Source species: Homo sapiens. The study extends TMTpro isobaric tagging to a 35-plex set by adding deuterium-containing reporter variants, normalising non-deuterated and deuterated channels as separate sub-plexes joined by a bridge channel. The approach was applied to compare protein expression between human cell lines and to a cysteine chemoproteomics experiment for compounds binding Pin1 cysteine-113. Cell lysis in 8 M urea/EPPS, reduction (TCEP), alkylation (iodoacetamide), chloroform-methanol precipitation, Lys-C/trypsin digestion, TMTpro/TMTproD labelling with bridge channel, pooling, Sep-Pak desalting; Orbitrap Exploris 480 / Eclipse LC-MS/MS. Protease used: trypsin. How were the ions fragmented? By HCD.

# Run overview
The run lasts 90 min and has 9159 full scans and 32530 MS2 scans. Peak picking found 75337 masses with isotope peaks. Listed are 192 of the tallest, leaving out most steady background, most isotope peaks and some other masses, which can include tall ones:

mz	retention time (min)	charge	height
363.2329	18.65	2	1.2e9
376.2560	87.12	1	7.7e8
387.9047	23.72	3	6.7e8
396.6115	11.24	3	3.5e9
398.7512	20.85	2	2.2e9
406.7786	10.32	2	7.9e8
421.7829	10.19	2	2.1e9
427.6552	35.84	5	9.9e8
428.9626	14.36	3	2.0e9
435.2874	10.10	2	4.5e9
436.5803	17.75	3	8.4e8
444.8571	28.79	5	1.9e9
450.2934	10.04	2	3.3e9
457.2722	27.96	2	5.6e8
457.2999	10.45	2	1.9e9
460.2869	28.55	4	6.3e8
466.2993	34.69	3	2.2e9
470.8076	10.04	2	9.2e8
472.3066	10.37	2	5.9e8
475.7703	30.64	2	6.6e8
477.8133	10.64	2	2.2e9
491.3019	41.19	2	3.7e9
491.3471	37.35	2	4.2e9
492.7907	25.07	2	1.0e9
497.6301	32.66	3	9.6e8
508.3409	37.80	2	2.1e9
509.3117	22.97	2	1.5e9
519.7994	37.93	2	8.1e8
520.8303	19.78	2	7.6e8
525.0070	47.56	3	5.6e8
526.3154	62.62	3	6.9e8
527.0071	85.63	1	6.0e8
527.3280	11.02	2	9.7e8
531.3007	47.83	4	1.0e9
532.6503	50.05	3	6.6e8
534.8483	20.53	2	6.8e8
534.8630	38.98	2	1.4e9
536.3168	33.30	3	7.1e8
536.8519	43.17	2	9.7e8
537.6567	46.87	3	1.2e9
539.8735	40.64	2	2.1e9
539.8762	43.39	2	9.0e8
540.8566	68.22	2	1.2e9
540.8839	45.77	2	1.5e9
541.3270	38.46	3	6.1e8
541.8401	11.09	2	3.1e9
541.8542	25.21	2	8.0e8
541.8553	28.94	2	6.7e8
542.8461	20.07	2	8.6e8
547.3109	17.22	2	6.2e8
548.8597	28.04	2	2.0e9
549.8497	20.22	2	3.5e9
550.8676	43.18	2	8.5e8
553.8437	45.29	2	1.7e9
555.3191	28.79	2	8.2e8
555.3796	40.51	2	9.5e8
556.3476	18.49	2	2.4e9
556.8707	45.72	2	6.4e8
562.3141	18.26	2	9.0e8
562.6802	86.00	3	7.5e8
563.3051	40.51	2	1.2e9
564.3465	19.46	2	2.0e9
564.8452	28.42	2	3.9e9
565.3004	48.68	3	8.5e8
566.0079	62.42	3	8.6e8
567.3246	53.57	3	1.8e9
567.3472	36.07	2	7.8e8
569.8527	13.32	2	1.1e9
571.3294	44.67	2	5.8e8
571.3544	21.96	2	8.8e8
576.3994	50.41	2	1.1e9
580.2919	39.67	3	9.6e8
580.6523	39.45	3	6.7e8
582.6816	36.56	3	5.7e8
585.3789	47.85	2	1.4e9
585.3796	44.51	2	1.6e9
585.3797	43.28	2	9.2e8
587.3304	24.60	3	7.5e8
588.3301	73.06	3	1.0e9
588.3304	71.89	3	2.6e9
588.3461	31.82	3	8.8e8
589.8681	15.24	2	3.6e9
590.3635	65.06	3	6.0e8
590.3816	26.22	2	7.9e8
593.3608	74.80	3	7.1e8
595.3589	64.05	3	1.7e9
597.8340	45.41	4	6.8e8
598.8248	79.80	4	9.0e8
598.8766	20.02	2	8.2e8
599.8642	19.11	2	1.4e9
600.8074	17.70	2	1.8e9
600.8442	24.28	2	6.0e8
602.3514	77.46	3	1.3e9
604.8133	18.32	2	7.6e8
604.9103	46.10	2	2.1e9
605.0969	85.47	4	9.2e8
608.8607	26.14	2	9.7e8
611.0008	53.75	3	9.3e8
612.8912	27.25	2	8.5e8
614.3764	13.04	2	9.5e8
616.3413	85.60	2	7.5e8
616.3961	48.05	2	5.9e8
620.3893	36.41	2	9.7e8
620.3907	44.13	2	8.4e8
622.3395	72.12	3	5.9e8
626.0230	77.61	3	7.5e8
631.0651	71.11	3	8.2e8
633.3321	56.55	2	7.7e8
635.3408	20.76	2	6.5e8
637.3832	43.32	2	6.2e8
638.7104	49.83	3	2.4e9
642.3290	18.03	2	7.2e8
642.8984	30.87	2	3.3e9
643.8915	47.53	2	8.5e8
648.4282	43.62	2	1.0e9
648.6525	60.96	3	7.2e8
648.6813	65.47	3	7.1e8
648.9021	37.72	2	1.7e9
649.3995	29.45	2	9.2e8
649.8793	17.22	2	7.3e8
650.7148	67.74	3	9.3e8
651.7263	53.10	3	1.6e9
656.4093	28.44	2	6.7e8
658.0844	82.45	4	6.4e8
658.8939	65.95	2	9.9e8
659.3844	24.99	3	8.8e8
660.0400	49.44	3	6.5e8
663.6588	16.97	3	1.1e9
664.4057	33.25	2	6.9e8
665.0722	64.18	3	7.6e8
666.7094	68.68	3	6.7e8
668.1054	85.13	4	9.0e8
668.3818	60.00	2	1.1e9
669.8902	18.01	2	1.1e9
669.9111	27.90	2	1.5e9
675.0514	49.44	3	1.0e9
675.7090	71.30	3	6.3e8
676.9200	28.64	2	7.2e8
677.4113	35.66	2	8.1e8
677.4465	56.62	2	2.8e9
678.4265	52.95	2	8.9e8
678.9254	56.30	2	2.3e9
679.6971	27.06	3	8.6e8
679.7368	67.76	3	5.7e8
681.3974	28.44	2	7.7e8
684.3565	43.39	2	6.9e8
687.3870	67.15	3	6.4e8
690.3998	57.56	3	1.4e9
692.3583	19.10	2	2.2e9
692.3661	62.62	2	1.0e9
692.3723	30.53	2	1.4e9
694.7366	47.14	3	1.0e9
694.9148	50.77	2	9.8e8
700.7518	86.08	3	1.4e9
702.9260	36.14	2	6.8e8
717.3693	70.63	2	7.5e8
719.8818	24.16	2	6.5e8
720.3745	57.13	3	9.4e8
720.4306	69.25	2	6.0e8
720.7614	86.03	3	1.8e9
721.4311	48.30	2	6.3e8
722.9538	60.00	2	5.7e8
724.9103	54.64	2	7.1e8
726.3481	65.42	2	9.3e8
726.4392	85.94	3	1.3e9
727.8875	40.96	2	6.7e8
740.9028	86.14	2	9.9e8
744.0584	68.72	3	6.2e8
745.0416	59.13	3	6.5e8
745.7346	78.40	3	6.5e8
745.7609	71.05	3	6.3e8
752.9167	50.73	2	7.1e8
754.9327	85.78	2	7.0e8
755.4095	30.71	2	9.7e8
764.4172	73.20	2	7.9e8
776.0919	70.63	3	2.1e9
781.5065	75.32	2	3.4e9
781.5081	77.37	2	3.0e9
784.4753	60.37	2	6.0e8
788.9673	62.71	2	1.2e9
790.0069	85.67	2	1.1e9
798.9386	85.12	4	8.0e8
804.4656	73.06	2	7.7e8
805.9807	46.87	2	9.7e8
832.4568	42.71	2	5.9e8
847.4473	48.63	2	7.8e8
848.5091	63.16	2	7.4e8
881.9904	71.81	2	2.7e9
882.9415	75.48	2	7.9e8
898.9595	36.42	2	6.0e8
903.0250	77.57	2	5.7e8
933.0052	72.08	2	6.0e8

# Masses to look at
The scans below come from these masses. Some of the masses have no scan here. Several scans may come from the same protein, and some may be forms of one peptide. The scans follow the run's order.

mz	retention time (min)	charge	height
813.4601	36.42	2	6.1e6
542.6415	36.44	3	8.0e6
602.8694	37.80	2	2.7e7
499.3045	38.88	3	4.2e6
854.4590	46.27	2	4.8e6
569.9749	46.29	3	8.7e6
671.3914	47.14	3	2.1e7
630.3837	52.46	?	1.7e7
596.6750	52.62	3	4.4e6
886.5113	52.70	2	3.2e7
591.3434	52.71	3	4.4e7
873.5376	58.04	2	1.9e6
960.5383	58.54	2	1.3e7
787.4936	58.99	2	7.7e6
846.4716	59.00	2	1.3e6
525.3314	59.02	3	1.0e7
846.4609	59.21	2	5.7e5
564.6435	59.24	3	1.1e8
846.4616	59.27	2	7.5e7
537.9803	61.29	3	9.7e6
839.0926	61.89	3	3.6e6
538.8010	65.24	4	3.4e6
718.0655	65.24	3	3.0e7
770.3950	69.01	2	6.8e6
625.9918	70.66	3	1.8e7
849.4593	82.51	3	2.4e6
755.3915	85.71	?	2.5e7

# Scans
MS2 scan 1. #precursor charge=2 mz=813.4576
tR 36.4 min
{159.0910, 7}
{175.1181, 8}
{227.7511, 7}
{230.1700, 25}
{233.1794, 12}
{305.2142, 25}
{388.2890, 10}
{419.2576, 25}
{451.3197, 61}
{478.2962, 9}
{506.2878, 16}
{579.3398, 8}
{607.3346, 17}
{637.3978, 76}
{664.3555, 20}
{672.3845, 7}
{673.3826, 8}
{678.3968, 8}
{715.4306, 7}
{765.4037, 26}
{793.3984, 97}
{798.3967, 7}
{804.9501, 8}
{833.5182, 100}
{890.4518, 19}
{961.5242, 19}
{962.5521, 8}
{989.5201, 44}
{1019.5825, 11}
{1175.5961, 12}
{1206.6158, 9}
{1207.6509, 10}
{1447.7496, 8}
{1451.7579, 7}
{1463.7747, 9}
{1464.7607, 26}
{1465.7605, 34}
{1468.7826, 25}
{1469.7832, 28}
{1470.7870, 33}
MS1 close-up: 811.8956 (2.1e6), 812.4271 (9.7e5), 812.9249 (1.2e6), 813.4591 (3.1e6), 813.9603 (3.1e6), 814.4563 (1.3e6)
Assigned peaks:
451.32  y1+
637.40  y2+
833.52  y4+
962.55  y5+
1019.58  y6+
1207.65  y8+
419.26  b1+
506.29  b2+
607.33  b3+
664.36  b4+
793.40  b5+
890.45  b6+
989.52  b7+
1175.60  b8+
478.30  a2+
579.34  a3+
765.40  a5+
961.52  a7+
804.95  p-NH3++
159.09  immonium W
305.21  whole tag
Candidate: [TMTpro]-NSTGEPVWK[TMTpro] 99%
Protein: Sec1 family domain-containing protein 1 (SCFD1, Q8WVM8)

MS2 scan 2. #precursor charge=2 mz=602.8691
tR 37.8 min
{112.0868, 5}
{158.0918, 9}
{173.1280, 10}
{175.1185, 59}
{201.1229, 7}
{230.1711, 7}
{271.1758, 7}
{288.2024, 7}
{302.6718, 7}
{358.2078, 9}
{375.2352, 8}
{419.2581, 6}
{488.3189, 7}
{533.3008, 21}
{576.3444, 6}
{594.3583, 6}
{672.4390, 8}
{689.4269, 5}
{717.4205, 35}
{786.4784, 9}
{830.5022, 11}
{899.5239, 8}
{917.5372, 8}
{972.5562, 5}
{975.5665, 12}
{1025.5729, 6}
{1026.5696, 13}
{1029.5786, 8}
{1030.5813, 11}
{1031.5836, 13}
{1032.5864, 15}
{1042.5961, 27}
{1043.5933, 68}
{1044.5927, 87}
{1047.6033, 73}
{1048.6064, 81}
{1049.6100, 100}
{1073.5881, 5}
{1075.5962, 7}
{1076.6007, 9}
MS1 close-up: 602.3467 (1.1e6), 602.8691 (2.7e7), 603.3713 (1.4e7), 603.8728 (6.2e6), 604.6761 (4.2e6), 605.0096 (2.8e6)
Assigned peaks:
175.12  y1+
288.20  y2+
375.24  y3+
488.32  y4+
672.44  y6+
786.48  y7+
419.26  b1+
533.30  b2+
717.42  b4+
830.50  b5+
917.54  b6+
158.09  y1-NH3+
271.18  y2-NH3+
358.21  y3-NH3+
899.52  b6-H2O+
576.34  a3+
689.43  a4+
594.36  p-NH3++
112.09  immonium R-NH3
Candidate: [TMTpro]-NNAIISLR 99%
Protein: Zinc transporter ZIP10 (SLC39A10, Q9ULF5)

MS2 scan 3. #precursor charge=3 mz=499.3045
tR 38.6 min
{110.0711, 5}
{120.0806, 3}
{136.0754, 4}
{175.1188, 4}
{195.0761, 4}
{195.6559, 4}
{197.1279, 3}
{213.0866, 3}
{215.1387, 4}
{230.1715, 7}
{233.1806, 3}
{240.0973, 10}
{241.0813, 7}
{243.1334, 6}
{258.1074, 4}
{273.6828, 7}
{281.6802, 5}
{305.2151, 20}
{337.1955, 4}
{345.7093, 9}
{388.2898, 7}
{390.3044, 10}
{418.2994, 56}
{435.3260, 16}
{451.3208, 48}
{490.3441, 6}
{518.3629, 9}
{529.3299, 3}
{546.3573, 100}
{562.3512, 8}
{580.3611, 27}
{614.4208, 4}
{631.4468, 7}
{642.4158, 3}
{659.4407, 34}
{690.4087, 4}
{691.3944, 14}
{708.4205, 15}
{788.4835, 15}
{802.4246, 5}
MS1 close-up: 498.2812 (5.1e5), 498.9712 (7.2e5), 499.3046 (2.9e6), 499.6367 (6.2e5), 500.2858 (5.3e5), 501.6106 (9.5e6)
Assigned peaks:
451.32  y1+
580.36  y2+
708.42  y3+
418.30  b1+
546.36  b2+
659.44  b3+
788.48  b4+
562.35  y2-H2O+
281.68  y2-H2O++
690.41  y3-H2O+
691.39  y3-NH3+
345.71  y3-H2O++
529.33  b2-NH3+
642.42  b3-NH3+
390.30  a1+
518.36  a2+
631.45  a3+
215.14  int(LE-CO)
240.10  int(EQ-H2O)
243.13  int(LE)
258.11  int(EQ)
305.22  whole tag
Candidate: [TMTpro]-LQLEQEK[TMTpro] 98%
Protein: Kinesin heavy chain isoform 5C (KIF5C, O60282) (or a close relative)

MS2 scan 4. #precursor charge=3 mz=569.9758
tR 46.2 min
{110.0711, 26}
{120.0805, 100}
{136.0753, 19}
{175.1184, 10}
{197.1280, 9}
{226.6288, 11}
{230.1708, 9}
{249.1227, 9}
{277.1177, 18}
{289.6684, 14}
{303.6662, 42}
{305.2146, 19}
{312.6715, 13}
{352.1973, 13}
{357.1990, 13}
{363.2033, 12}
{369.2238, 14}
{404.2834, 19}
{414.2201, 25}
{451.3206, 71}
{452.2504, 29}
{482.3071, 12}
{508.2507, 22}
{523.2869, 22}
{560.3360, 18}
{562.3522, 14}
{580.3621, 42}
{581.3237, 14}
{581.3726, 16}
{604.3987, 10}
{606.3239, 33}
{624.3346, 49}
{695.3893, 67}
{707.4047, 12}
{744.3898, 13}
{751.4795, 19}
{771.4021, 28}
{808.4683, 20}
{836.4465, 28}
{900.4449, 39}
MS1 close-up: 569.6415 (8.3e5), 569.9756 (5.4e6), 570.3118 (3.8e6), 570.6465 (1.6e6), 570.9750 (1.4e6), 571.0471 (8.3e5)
Assigned peaks:
451.32  y1+
580.36  y2+
695.39  y3+
808.47  y4+
452.25  b1+
523.29  b2+
624.33  b3+
771.40  b4+
900.44  b5+
562.35  y2-H2O+
560.34  b3-CH4SO+
606.32  b3-H2O+
707.40  b4-CH4SO+
836.45  b5-CH4SO+
249.12  int(TF)
277.12  int(FE)
120.08  immonium F
305.21  whole tag
Candidate: [TMTpro]-M[Oxidation]ATFEIDEK[TMTpro] 99%
Protein: Insulin-degrading enzyme (IDE, P14735)

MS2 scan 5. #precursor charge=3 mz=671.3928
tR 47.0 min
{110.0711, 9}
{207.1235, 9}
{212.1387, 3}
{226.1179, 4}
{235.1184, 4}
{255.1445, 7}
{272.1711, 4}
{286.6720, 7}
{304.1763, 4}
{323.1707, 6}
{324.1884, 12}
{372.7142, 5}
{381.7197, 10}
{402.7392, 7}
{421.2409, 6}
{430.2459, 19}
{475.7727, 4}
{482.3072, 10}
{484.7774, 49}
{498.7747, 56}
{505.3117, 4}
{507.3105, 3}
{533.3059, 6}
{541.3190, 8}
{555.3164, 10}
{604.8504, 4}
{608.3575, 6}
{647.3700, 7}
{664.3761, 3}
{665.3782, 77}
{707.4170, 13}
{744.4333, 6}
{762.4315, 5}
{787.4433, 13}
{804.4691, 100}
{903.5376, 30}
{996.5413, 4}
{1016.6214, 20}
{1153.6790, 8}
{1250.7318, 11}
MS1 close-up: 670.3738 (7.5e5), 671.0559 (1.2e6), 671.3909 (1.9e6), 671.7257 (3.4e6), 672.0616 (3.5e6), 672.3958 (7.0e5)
Assigned peaks:
272.17  y2+
482.31  y4+
707.42  y6+
804.47  y7+
402.74  y7++
903.54  y8+
1016.62  y9+
1153.68  y10+
1250.73  y11+
507.31  b2+
608.36  b3+
665.38  b4+
762.43  b5+
996.54  b7+
498.77  b7++
555.32  b8++
604.85  b9++
255.14  y2-NH3+
787.44  y7-NH3+
647.37  b4-H2O+
207.12  int(PH-CO)
226.12  int(PQ)
235.12  int(PH)
323.17  int(PPQ)
533.31  int(PPQPL)
110.07  immonium H
Candidate: [TMTpro]-TTTGPPHLVPPQPLPR 99%
Protein: Transcription termination factor 2 (TTF2, Q9UNY4)

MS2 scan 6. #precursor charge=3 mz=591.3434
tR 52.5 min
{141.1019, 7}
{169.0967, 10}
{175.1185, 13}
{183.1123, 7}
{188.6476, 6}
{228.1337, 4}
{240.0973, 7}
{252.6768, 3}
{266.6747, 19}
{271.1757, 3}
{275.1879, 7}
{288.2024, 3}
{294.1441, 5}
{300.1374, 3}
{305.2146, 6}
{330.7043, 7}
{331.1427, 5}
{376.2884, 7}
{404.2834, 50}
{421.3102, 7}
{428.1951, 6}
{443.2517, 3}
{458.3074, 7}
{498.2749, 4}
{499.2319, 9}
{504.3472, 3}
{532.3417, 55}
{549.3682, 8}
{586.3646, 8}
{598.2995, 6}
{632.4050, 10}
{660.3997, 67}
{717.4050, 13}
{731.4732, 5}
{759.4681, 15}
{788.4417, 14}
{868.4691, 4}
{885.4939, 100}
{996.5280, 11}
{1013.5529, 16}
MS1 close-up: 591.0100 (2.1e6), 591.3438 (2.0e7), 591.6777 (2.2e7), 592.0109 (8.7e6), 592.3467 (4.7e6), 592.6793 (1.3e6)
Assigned peaks:
175.12  y1+
288.20  y2+
458.31  y4+
586.36  y5+
717.41  y6+
788.44  y7+
885.49  y8+
443.25  y8++
1013.55  y9+
404.28  b1+
532.34  b2+
660.40  b3+
759.47  b4+
271.18  y2-NH3+
868.47  y8-NH3+
996.53  y9-NH3+
376.29  a1+
504.35  a2+
632.41  a3+
731.47  a4+
141.10  int(PA-CO)
169.10  int(PA)
228.13  int(QV)
300.14  int(PAM)
331.14  int(AMQ)
428.20  int(QPAM)
499.23  int(PAMQA)
598.30  int(PAMQAV)
305.21  whole tag
Candidate: [TMTpro]-VQQVQPAMQAVIR 99%
Protein: Protein Niban 2 (NIBAN2, Q96TA1)

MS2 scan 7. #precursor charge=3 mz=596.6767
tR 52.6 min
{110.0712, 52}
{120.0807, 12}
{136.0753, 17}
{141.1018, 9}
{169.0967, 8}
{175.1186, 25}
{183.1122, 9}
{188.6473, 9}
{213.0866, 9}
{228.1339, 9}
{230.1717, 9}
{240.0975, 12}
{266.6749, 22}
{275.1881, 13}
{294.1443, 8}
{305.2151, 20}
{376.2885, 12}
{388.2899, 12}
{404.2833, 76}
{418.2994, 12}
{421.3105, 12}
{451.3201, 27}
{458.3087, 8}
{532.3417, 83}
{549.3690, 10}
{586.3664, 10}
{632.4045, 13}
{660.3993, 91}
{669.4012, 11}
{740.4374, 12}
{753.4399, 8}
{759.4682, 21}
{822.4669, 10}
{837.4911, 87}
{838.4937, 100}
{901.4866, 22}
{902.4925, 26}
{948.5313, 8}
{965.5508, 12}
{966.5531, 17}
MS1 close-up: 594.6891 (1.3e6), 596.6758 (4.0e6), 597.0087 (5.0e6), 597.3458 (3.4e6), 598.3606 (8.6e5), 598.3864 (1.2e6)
Against scan 6, this peptide measures about 16.00 Da heavier. Recurring here: that scan's b1+, b2+, b3+, b4+, y1+, y4+ and y5+. Shifted by that mass: that scan's y8+ to 901.49.
Assigned peaks:
175.12  y1+
458.31  y4+
586.37  y5+
901.49  y8+
404.28  b1+
532.34  b2+
660.40  b3+
759.47  b4+
669.40  y6-CH4SO+
740.44  y7-CH4SO+
837.49  y8-CH4SO+
965.55  y9-CH4SO+
376.29  a1+
632.40  a3+
141.10  int(PA-CO)
169.10  int(PA)
228.13  int(QV)
305.22  whole tag
Candidate: [TMTpro]-VQQVQPAM[Oxidation]QAVIR 99%
Protein: Protein Niban 2 (NIBAN2, Q96TA1)

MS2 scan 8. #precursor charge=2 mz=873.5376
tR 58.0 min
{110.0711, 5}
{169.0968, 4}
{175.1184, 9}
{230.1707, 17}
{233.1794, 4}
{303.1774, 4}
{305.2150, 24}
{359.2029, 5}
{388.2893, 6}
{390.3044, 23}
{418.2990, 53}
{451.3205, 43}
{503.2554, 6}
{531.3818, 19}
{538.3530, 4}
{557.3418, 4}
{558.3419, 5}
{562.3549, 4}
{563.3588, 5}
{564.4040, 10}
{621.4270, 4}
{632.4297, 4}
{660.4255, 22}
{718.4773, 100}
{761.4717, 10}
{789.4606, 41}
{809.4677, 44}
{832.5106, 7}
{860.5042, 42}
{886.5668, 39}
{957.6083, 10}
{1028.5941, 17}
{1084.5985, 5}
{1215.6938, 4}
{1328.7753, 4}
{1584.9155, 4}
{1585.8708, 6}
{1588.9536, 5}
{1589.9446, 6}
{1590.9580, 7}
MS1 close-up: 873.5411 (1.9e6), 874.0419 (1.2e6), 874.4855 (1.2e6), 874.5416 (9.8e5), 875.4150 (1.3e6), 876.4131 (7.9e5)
Assigned peaks:
451.32  y1+
564.40  y2+
621.43  y3+
718.48  y4+
886.57  y6+
957.61  y7+
1215.69  y9+
1328.78  y10+
418.30  b1+
531.38  b2+
660.43  b3+
789.46  b4+
860.50  b5+
1028.59  b7+
390.30  a1+
632.43  a3+
761.47  a4+
832.51  a5+
169.10  int(AP)
305.22  whole tag
Candidate: [TMTpro]-IIEEAPAPGIK[TMTpro] 99%
Protein: Methylcrotonoyl-CoA carboxylase subunit alpha, mitochondrial (MCCC1, Q96RQ3)

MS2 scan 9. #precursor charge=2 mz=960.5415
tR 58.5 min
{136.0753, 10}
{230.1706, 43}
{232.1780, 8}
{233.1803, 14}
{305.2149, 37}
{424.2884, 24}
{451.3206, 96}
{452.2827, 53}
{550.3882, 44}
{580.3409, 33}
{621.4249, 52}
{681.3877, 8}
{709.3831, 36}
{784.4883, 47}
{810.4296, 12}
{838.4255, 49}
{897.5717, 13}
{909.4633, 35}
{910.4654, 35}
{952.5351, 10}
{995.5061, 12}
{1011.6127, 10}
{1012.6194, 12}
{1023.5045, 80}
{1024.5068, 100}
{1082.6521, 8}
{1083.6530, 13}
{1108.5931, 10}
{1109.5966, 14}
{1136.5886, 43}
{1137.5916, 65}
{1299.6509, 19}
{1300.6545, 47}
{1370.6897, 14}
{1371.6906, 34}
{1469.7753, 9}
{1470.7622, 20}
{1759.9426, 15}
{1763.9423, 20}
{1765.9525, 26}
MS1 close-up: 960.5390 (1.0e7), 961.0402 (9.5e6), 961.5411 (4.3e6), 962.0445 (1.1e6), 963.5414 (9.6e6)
Assigned peaks:
451.32  y1+
550.39  y2+
621.42  y3+
784.49  y4+
897.57  y5+
1011.61  y6+
1082.65  y7+
452.28  b1+
580.34  b2+
709.38  b3+
838.43  b4+
909.46  b5+
1023.50  b6+
1136.59  b7+
1299.65  b8+
1370.69  b9+
424.29  a1+
681.39  a3+
810.43  a4+
995.51  a6+
1108.59  a7+
136.08  immonium Y
305.21  whole tag
910.47  b5+ isotope
1012.62  y6+ isotope
1024.51  b6+ isotope
Candidate: [TMTpro]-FQEEANIYAVK[TMTpro] 99%
Protein: Pre-B-cell leukemia transcription factor 2 (PBX2, P40425)

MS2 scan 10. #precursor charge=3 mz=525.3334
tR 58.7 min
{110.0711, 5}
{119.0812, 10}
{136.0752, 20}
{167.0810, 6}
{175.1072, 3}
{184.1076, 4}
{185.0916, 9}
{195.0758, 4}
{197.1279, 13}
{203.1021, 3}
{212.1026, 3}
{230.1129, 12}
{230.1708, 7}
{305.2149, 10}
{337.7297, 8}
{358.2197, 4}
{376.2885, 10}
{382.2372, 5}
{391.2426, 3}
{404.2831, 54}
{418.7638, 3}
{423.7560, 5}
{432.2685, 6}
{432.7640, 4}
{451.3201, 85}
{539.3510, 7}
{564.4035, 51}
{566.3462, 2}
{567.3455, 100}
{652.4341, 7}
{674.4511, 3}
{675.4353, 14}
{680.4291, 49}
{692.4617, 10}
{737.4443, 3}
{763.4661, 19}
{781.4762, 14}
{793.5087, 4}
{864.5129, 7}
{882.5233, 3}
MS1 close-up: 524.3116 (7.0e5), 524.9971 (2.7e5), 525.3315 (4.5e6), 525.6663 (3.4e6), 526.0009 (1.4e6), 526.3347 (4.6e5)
Assigned peaks:
451.32  y1+
564.40  y2+
692.46  y3+
793.51  y4+
404.28  b1+
567.35  b2+
680.43  b3+
781.48  b4+
882.52  b5+
674.45  y3-H2O+
675.44  y3-NH3+
763.47  b4-H2O+
864.51  b5-H2O+
376.29  a1+
539.35  a2+
652.43  a3+
175.11  int(TT-CO)
185.09  int(TT-H2O)
203.10  int(TT)
212.10  int(TQ-H2O)
230.11  int(TQ)
136.08  immonium Y
305.21  whole tag
Candidate: [TMTpro]-VYLTTQLK[TMTpro] 99%
Protein: Transcription termination factor 2 (TTF2, Q9UNY4)

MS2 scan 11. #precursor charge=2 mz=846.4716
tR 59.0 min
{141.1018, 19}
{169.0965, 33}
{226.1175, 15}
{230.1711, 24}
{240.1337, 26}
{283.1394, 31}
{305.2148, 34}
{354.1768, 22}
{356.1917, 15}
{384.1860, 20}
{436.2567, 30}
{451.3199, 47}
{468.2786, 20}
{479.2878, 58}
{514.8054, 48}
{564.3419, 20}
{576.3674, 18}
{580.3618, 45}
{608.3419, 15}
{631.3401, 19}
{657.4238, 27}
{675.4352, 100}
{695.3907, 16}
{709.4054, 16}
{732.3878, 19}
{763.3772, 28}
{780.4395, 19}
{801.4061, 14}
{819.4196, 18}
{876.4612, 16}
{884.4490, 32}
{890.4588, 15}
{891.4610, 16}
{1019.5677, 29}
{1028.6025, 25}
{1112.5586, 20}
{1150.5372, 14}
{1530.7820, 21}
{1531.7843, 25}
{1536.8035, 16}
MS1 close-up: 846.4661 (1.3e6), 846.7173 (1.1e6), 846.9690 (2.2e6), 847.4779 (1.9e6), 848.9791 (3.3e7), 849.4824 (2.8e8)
Against scan 4, this peptide measures about 15.98 Da lighter. Recurring here: scan 4's y1+, y2+ and y3+. Shifted by that mass: scan 4's b5+ to 884.45.
Assigned peaks:
451.32  y1+
580.36  y2+
695.39  y3+
436.26  b1+
608.34  b3+
884.45  b5+
1112.56  b7+
305.21  whole tag
Candidate: [TMTpro]-MATFEIDEK[TMTpro] 90%
Protein: Insulin-degrading enzyme (IDE, P14735)

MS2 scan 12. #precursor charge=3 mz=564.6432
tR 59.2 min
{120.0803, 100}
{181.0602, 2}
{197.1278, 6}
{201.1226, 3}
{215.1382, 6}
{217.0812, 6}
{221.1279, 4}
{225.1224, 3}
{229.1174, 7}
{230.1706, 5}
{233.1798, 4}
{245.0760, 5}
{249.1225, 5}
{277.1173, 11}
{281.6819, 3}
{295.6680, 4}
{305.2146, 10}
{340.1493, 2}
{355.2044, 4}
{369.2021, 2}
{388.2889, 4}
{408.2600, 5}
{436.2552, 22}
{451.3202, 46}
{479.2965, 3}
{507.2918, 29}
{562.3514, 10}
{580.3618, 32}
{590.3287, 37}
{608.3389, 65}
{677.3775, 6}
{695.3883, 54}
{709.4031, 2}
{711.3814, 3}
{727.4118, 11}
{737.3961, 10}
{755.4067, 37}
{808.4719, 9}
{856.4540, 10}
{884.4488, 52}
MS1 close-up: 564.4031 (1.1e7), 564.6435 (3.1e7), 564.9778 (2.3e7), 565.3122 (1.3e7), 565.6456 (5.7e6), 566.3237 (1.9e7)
The same neutral mass as scan 11, in a different charge state and at about the same time. Recurring here: that scan's b1+, b3+, b5+, y1+, y2+ and y3+.
Assigned peaks:
451.32  y1+
580.36  y2+
695.39  y3+
808.47  y4+
436.26  b1+
507.29  b2+
608.34  b3+
755.41  b4+
884.45  b5+
562.35  y2-H2O+
281.68  y2-H2O++
677.38  y3-H2O+
590.33  b3-H2O+
737.40  b4-H2O+
408.26  a1+
479.30  a2+
727.41  a4+
856.45  a5+
201.12  int(ID-CO)
217.08  int(DE-CO)
221.13  int(TF-CO)
229.12  int(ID)
245.08  int(DE)
249.12  int(TF)
277.12  int(FE)
120.08  immonium F
305.21  whole tag
Candidate: [TMTpro]-MATFEIDEK[TMTpro] 99%
Protein: Insulin-degrading enzyme (IDE, P14735)

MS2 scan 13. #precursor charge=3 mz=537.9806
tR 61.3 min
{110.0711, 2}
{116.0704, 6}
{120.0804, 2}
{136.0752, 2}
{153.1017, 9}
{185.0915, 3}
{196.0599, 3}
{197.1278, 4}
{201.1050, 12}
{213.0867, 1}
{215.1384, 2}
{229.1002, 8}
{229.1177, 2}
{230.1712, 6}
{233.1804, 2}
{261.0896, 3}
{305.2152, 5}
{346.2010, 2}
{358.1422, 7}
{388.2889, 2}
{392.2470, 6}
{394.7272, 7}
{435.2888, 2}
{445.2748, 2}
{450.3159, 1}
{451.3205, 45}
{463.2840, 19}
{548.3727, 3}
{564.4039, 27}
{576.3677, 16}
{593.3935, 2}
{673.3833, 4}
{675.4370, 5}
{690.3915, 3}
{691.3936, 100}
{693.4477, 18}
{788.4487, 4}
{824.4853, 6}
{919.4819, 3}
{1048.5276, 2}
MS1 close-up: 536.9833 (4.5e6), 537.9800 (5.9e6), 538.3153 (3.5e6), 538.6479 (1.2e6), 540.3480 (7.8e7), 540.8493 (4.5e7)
Assigned peaks:
451.32  y1+
564.40  y2+
693.45  y3+
824.49  y4+
392.25  b1+
463.28  b2+
576.37  b3+
691.39  b4+
788.45  b5+
919.48  b6+
1048.53  b7+
675.44  y3-H2O+
445.27  b2-H2O+
673.38  b4-H2O+
435.29  a2+
548.37  a3+
185.09  int(DP-CO)
201.11  int(PM-CO)
213.09  int(DP)
229.10  int(PM)
229.12  int(LD)
261.09  int(ME)
358.14  int(PME)
305.22  whole tag
Candidate: [TMTpro]-SALDPMELK[TMTpro] 99%
Protein: Transcription termination factor 2 (TTF2, Q9UNY4)

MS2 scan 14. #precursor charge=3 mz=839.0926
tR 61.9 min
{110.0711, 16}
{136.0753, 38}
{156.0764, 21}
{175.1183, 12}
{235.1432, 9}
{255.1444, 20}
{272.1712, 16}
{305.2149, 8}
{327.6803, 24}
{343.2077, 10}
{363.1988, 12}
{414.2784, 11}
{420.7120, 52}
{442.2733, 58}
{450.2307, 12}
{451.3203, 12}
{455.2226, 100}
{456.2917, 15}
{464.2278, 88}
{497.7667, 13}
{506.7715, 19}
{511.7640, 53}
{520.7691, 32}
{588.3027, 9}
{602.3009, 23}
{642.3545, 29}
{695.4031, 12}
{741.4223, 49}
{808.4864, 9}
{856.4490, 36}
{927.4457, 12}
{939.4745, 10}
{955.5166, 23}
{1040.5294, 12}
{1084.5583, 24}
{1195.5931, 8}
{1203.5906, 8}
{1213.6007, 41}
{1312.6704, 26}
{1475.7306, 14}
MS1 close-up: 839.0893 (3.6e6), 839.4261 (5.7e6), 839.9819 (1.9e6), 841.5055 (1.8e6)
Assigned peaks:
175.12  y1+
272.17  y2+
343.21  y3+
456.29  y4+
642.35  y6+
741.42  y7+
856.45  y8+
955.52  y9+
1084.56  y10+
1213.60  y11+
1312.67  y12+
1475.73  y13+
442.27  b1+
327.68  b3++
363.20  b4++
420.71  b5++
927.45  b6+
464.23  b6++
1040.53  b7+
520.77  b7++
1203.59  b8+
602.30  b8++
255.14  y2-NH3+
1195.59  y11-H2O+
455.22  b6-H2O++
511.76  b7-H2O++
414.28  a1+
110.07  immonium H
136.08  immonium Y
305.21  whole tag
Candidate: [TMTpro]-HPDADSLYVEEVDVGEIAPR 99%
Protein: Aminoacyl tRNA synthase complex-interacting multifunctional protein 1 (AIMP1, Q12904)

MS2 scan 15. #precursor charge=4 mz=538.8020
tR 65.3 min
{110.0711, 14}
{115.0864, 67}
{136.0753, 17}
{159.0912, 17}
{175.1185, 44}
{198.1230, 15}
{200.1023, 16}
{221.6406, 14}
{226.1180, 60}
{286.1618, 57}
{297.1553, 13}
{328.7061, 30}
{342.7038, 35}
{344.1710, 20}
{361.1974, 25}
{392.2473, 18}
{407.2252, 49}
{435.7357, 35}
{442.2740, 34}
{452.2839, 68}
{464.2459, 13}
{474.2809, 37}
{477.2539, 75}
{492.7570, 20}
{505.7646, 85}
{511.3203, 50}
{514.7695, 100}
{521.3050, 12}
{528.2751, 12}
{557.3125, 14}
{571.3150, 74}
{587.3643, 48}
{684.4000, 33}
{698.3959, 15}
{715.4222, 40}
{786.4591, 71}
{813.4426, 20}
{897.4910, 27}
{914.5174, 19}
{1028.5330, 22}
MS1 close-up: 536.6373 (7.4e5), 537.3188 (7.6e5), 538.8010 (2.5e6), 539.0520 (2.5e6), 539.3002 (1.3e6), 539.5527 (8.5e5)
Assigned peaks:
175.12  y1+
361.20  y2+
474.28  y3+
587.36  y4+
715.42  y5+
786.46  y6+
914.52  y7+
442.27  b1+
221.64  b1++
571.32  b2+
286.16  b2++
684.40  b3+
342.70  b3++
813.44  b4+
407.23  b4++
435.74  b5++
1028.53  b7+
514.77  b7++
344.17  y2-NH3+
698.40  y5-NH3+
897.49  y7-NH3+
477.25  b6-H2O++
505.76  b7-H2O++
198.12  int(PQ-CO)
200.10  int(QA)
226.12  int(PQ)
297.16  int(PQA)
110.07  immonium H
159.09  immonium W
Candidate: [TMTpro]-HEIEGTGLPQAQLLWR 99%
Protein: Protein Niban 2 (NIBAN2, Q96TA1)

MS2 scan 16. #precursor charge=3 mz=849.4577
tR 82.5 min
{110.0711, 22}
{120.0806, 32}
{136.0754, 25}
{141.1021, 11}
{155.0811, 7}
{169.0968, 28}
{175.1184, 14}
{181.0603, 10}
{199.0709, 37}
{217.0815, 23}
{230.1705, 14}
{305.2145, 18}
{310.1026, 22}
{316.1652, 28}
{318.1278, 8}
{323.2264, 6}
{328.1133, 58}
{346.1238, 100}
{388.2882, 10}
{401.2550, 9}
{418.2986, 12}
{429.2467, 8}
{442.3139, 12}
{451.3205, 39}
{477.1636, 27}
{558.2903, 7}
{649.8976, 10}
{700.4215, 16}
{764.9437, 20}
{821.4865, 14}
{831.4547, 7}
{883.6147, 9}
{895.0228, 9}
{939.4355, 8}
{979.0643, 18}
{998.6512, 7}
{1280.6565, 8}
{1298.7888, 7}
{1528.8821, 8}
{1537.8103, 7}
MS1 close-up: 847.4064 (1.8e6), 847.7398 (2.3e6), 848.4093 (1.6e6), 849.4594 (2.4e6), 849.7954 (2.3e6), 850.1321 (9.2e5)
Assigned peaks:
451.32  y1+
883.61  y2+
442.31  y2++
998.65  y3+
1298.79  y6+
649.90  y6++
700.42  y7++
1528.88  y8+
764.94  y8++
821.49  y9++
895.02  y10++
979.06  y12++
217.08  b2+
346.12  b3+
477.16  b4+
199.07  b2-H2O+
328.11  b3-H2O+
318.13  a3+
141.10  int(PA-CO)
169.10  int(PA)
316.17  int(PAF)
429.25  int(LPAF)
558.29  int(PAFIE)
120.08  immonium F
305.21  whole tag
Candidate: [Acetyl]-SSEMLPAFIETSNVDK[TMTpro]K[TMTpro] 99%
Protein: tRNA methyltransferase 10 homolog A (TRMT10A, Q8TBZ6)

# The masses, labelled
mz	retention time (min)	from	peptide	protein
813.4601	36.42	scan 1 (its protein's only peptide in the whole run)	[TMTpro]-NSTGEPVWK[TMTpro]	SCFD1 (rests on one peptide)
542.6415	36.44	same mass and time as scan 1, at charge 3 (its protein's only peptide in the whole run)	[TMTpro]-NSTGEPVWK[TMTpro]	SCFD1 (rests on one peptide)
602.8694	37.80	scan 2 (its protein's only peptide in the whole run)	[TMTpro]-NNAIISLR	SLC39A10 (rests on one peptide)
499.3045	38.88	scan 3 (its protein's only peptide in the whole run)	[TMTpro]-LQLEQEK[TMTpro]	KIF5C (or a close relative) (rests on one peptide)
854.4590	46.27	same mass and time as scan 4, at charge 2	[TMTpro]-M[Oxidation]ATFEIDEK[TMTpro]	IDE
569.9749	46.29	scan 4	[TMTpro]-M[Oxidation]ATFEIDEK[TMTpro]	IDE
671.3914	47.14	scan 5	[TMTpro]-TTTGPPHLVPPQPLPR	TTF2
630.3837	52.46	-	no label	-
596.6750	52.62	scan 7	[TMTpro]-VQQVQPAM[Oxidation]QAVIR	NIBAN2
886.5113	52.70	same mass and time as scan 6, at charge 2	[TMTpro]-VQQVQPAMQAVIR	NIBAN2
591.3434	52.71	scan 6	[TMTpro]-VQQVQPAMQAVIR	NIBAN2
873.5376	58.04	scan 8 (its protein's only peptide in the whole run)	[TMTpro]-IIEEAPAPGIK[TMTpro]	MCCC1 (rests on one peptide)
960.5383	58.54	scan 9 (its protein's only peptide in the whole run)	[TMTpro]-FQEEANIYAVK[TMTpro]	PBX2 (rests on one peptide)
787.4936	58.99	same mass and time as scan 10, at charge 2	[TMTpro]-VYLTTQLK[TMTpro]	TTF2
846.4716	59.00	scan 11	[TMTpro]-MATFEIDEK[TMTpro]	IDE
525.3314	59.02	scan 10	[TMTpro]-VYLTTQLK[TMTpro]	TTF2
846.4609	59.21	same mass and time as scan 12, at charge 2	[TMTpro]-MATFEIDEK[TMTpro]	IDE
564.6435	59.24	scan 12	[TMTpro]-MATFEIDEK[TMTpro]	IDE
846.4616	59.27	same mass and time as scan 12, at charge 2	[TMTpro]-MATFEIDEK[TMTpro]	IDE
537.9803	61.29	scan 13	[TMTpro]-SALDPMELK[TMTpro]	TTF2
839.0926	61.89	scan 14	[TMTpro]-HPDADSLYVEEVDVGEIAPR	AIMP1
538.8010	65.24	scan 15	[TMTpro]-HEIEGTGLPQAQLLWR	NIBAN2
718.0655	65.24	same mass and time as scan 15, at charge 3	[TMTpro]-HEIEGTGLPQAQLLWR	NIBAN2
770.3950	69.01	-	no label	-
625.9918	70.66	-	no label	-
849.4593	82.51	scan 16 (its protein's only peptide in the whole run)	[Acetyl]-SSEMLPAFIETSNVDK[TMTpro]K[TMTpro]	TRMT10A (rests on one peptide)
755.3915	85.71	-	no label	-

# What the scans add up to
- Scans 5, 10 and 13: 3 peptides of Transcription termination factor 2 (TTF2, Q9UNY4). These scans cover residues 415-422, 482-497 and 935-943 of its 1162 residues.
- Scans 6, 7 and 15: 2 peptides of Protein Niban 2 (NIBAN2, Q96TA1). These scans cover residues 46-61 and 294-306 of its 746 residues.